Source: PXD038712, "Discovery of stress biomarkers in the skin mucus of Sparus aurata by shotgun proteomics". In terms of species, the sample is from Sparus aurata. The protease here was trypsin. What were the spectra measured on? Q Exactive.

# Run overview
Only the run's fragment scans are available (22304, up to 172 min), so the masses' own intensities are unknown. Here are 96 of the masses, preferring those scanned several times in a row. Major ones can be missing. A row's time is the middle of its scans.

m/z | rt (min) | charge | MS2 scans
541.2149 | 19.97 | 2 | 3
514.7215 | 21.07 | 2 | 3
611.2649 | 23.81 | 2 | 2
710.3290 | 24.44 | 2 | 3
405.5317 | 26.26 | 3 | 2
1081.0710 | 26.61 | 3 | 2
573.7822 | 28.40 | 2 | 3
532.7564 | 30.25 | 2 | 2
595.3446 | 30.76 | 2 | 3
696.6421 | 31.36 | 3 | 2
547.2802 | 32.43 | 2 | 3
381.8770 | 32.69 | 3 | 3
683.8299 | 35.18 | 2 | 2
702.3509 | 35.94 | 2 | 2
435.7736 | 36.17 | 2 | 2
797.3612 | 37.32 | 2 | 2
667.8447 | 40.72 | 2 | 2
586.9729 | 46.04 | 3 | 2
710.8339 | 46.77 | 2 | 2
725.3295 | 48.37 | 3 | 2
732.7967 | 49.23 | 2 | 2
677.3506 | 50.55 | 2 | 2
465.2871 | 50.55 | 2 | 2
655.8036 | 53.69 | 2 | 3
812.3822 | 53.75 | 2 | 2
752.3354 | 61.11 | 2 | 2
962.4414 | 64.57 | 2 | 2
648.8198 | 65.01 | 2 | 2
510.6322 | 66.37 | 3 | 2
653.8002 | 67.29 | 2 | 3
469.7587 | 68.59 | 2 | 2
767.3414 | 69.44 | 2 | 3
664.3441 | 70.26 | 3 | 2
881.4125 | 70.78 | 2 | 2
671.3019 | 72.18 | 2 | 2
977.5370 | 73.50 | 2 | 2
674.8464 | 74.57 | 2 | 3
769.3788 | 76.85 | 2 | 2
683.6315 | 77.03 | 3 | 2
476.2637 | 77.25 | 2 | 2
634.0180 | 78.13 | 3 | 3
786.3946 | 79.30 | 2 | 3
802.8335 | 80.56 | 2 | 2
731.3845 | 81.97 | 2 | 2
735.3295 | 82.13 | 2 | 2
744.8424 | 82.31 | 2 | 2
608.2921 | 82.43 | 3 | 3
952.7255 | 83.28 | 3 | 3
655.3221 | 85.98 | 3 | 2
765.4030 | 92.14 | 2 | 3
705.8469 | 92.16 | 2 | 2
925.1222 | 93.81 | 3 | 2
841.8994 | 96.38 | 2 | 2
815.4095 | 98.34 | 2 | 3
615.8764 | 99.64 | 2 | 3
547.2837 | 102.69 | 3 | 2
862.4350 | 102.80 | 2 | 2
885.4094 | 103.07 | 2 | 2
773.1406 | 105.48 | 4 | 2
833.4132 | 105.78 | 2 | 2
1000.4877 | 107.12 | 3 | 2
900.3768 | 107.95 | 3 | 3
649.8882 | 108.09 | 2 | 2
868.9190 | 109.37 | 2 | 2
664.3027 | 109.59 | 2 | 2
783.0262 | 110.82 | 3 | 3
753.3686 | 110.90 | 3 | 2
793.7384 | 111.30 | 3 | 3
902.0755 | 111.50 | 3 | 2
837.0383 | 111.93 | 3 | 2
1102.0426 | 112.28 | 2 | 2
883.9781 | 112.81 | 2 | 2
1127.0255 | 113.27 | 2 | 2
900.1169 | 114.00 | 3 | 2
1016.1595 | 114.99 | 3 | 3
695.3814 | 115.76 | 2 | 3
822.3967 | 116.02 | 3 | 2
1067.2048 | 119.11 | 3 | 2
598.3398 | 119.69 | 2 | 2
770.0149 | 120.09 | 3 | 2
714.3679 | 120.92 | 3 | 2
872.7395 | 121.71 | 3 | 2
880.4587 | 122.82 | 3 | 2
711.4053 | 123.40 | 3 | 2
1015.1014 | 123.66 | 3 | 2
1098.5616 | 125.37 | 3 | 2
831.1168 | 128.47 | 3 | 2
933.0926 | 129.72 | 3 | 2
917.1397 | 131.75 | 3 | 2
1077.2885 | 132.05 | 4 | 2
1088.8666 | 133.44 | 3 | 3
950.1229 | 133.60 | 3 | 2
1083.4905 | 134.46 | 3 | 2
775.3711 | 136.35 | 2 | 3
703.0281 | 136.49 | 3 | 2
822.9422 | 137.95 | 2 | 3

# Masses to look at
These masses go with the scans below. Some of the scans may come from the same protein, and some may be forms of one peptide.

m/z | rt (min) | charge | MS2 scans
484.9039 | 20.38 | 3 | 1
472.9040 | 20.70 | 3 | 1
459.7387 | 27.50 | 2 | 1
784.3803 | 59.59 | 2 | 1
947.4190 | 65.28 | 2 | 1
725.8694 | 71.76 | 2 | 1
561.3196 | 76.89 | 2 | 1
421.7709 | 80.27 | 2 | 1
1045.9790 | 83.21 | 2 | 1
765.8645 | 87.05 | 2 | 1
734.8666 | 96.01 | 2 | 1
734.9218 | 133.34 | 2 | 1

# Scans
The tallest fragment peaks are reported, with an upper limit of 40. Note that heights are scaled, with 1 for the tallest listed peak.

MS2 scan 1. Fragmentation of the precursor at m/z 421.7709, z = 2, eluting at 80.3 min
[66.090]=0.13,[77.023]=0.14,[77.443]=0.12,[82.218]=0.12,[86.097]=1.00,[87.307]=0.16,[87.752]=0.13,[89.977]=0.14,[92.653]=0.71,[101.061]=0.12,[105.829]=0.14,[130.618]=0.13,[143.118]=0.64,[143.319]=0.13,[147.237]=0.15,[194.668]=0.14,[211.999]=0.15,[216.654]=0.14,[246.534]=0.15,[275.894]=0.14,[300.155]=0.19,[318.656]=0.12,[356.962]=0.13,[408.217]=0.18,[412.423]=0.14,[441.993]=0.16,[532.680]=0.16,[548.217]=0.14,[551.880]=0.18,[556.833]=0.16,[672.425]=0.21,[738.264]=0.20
Peak labels:
672.425 y6
300.155 b3
143.118 a2
86.097 immonium L/I
Interpretation: VAELLGIK
Probability correct: 90%

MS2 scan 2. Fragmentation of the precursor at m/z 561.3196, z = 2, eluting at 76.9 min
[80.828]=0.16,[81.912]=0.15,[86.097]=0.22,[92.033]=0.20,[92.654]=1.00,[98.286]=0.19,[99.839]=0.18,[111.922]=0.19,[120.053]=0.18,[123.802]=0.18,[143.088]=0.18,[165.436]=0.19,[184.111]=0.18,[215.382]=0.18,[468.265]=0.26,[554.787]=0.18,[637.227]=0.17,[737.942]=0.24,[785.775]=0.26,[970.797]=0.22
Peak labels:
468.265 b4
86.097 immonium L/I
Interpretation: DPRVALPPEK
Probability correct: 40%
Alternative assignments: something else [60%]

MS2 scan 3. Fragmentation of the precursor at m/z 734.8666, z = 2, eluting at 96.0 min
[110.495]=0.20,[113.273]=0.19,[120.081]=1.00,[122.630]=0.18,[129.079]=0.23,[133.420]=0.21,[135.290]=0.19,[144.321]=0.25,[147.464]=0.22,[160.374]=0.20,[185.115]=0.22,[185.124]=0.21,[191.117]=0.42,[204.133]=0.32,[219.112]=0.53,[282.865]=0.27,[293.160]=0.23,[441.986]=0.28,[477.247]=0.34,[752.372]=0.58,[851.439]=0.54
Peak labels:
204.133 y2
477.247 y4
752.372 y6
851.439 y7
219.112 b2
191.117 a2
120.081 immonium F
Interpretation: FAGQDVVFQC(+57.02)LGK
Probability correct: 90%

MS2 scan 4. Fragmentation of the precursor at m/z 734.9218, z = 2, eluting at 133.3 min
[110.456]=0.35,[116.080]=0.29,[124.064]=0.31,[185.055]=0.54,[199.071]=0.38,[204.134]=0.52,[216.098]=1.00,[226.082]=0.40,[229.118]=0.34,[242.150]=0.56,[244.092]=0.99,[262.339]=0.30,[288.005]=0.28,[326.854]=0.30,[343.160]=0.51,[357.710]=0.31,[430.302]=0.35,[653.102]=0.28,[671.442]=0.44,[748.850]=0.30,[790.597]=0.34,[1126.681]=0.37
Peak labels:
204.134 y2
430.302 y4
671.442 y6
1126.681 y10
244.092 b2
343.160 b3
226.082 b2-H2O
216.098 a2
229.118 internal EV
242.150 internal LQ
Interpretation: NEVDLQVLQLLGK
Probability correct: 90%

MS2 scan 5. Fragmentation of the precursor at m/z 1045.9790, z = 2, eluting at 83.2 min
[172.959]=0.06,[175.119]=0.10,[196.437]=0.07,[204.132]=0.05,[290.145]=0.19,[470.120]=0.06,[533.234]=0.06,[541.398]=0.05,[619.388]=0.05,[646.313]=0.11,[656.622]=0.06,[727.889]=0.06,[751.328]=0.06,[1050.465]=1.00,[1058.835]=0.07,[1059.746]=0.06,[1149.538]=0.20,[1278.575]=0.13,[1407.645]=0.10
Peak labels:
175.119 y1
290.145 y2
533.234 y5
646.313 y6
1050.465 y9
1149.538 y10
1278.575 y11
Interpretation: ITGNNNAQEVPC(+57.02)FLAGDDR
Probability correct: 90%

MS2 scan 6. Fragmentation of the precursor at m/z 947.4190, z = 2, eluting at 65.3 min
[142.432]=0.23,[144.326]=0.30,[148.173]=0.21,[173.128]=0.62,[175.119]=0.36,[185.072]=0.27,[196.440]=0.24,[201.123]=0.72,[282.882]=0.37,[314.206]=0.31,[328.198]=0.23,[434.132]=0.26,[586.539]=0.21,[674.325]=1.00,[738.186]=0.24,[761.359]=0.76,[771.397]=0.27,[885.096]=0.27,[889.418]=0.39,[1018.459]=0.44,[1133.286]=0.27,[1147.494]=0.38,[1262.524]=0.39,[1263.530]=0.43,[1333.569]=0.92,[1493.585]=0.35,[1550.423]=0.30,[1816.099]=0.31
Peak labels:
175.119 y1
674.325 y5
761.359 y6
889.418 y7
1018.459 y8
1147.494 y9
1262.524 y10
1333.569 y11
1493.585 y12
201.123 b2
314.206 b3
173.128 a2
434.132 internal SC(+57.02)AD
1263.530 y10 13C
Interpretation: SIISC(+57.02)ADEEQSPEC(+57.02)LR
Probability correct: 99%

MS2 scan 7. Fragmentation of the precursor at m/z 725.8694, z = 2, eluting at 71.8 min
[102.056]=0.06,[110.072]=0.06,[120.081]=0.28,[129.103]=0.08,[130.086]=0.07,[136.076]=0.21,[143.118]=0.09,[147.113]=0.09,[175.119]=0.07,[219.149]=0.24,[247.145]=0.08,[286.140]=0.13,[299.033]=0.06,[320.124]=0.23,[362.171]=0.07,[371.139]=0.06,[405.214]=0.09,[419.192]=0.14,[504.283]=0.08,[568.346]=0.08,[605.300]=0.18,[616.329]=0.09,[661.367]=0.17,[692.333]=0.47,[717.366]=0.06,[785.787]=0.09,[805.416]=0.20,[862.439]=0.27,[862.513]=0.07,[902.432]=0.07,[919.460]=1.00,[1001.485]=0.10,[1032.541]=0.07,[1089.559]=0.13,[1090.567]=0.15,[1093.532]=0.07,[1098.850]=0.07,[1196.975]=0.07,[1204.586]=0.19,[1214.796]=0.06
Peak labels:
175.119 y1
605.300 y7
692.333 y8
805.416 y9
862.439 y10
919.460 y11
1032.541 y12
1089.559 y13
1204.586 y14
247.145 b2
362.171 b3
419.192 b4
902.432 y11-NH3
219.149 a2
286.140 internal DGI
320.124 internal FDG
120.081 immonium F
1090.567 y13 13C
Interpretation: VFDGIGGLSGGGATSR
Probability correct: 99%

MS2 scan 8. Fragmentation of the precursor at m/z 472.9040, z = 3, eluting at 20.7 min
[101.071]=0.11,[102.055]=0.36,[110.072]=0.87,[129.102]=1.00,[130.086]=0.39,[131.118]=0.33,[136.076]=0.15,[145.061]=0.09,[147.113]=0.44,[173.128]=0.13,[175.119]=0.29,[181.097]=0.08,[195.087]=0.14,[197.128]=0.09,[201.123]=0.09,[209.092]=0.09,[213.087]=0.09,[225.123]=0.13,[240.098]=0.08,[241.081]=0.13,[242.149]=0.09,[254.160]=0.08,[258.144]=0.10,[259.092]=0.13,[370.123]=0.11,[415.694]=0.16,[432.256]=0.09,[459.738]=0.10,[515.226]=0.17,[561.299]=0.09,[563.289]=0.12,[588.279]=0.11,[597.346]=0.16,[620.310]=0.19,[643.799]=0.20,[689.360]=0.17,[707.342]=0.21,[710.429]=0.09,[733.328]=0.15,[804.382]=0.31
Peak labels:
147.113 y1
432.256 y3
561.299 y4
689.360 y5
804.382 y6
588.279 y9++
242.149 b2
129.102 y1-H2O
130.086 y1-NH3
258.144 y2-H2O
643.799 y10-NH3++
225.123 b2-NH3
101.071 immonium Q
102.055 immonium E
Interpretation: LQEELDQEREK
Probability correct: 99%

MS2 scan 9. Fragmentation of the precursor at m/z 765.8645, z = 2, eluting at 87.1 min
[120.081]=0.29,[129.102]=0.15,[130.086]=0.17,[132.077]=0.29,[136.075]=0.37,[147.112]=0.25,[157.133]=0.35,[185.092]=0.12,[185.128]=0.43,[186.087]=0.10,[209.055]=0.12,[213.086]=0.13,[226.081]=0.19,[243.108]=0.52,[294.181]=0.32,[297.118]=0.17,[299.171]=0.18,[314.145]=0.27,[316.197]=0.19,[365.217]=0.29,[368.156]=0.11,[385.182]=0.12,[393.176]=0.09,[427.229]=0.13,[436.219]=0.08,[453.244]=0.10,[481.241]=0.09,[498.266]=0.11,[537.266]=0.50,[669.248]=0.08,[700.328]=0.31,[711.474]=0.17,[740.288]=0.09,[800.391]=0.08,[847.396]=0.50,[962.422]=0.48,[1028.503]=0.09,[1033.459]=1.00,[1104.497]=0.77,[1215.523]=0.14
Peak labels:
147.112 y1
294.181 y2
365.217 y3
537.266 y5
700.328 y6
847.396 y7
962.422 y8
1033.459 y9
1104.497 y10
185.128 b2
299.171 b3
427.229 b4
498.266 b5
129.102 y1-H2O
130.086 y1-NH3
1215.523 y11-NH3
481.241 b5-NH3
157.133 a2
186.087 internal AN
243.108 internal NQ
314.145 internal ANQ
385.182 internal ANQA
120.081 immonium F
136.075 immonium Y
Interpretation: LANQAADFYGDAFK
Probability correct: 99%

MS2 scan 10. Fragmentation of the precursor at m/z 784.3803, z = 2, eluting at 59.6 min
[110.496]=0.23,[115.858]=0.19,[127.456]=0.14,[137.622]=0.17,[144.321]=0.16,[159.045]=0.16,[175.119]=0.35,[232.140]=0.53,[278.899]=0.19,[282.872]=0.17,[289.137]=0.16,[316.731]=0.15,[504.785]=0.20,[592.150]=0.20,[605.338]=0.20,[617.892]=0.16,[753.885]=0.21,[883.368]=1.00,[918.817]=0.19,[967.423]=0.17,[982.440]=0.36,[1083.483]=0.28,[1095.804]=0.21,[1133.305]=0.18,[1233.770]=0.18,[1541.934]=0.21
Peak labels:
175.119 y1
232.140 y2
883.368 y7
982.440 y8
1083.483 y9
Interpretation: LGVTNTVVC(+57.02)NYDGR
Probability correct: 90%

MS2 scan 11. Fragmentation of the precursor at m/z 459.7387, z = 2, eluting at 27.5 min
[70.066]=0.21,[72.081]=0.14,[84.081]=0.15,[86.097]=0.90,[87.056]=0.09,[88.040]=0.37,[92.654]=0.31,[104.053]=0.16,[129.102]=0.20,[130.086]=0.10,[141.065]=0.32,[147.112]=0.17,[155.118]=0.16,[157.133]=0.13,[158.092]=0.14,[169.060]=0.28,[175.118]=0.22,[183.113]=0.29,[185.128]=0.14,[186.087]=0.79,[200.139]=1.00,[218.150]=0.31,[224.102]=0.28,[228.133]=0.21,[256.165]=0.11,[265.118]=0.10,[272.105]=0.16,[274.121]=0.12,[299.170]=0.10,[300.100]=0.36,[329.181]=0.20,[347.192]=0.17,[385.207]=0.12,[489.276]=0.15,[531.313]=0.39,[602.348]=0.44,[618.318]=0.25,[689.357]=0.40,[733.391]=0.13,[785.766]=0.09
Peak labels:
147.112 y1
218.150 y2
347.192 y3
531.313 y5
602.348 y6
733.391 y7
186.087 b2
129.102 y1-H2O
130.086 y1-NH3
200.139 y2-H2O
329.181 y3-H2O
169.060 b2-NH3
300.100 b3-NH3
158.092 a2
157.133 internal AL-CO
185.128 internal AL
256.165 internal AAL
274.121 internal MAA
385.207 internal AALE
84.081 immonium K-NH3
86.097 immonium L/I
87.056 immonium N
104.053 immonium M
Interpretation: ANMAALEAK
Probability correct: 99%
Probable second peptide in the scan: NLAENISR [z=2] - y1 175.118, b2 228.133, b3 299.170, y4 489.276, y5 618.318, y6 689.357

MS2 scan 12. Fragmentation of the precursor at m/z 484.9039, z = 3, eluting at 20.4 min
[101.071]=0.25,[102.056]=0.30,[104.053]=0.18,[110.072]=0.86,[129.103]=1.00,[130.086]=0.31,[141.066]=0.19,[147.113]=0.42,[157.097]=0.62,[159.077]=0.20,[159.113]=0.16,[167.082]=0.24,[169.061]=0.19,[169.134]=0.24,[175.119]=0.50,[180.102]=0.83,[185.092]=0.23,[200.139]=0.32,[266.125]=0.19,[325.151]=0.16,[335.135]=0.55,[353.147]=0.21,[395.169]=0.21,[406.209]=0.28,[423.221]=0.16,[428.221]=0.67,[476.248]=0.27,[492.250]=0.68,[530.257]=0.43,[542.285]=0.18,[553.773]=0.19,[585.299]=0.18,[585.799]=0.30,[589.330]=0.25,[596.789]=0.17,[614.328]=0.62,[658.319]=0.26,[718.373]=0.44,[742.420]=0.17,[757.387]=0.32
Peak labels:
147.113 y1
476.248 y4
589.330 y5
718.373 y6
428.221 y7++
492.250 y9++
585.299 y11++
129.103 y1-H2O
130.086 y1-NH3
169.061 b2-H2O
353.147 b4-H2O
102.056 a1
159.077 a2
266.125 internal GAH
395.169 internal GAHE
110.072 immonium H
Interpretation: EGPSVGAHEINNTK
Probability correct: 90%

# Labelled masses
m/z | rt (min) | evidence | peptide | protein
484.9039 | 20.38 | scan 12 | EGPSVGAHEINNTK | zc3h11a
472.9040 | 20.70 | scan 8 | LQEELDQEREK | a variant or close relative of AIG1-type G domain-containing protein (A0A671UDH9)
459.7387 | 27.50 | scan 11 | ANMAALEAK | MYH9
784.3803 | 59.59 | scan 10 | LGVTNTVVC(+57.02)NYDGR | NOP2
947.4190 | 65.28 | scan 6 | SIISC(+57.02)ADEEQSPEC(+57.02)LR | a variant or close relative of AIG1-type G domain-containing protein (A0A671UDH9)
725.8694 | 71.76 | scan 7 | VFDGIGGLSGGGATSR | GALC
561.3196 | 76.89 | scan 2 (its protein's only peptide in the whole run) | DPRVALPPEK (only a guess) | Protein naked cuticle homolog (A0A671U1Q0), if the peptide is right (rests on one peptide)
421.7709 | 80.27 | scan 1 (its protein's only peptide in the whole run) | VAELLGIK | FRMD1 (rests on one peptide)
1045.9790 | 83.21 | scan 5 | ITGNNNAQEVPC(+57.02)FLAGDDR | Eosinophil peroxidase-like (A0A671V1D3)
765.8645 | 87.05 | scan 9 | LANQAADFYGDAFK | pdcd6ip
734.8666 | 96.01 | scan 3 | FAGQDVVFQC(+57.02)LGK | KIF13B
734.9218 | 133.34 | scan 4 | NEVDLQVLQLLGK | QARS1

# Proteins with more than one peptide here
- Scans 6 and 8: 2 peptides of AIG1-type G domain-containing protein (LOC115581333, A0A671UDH9) or of its close relatives.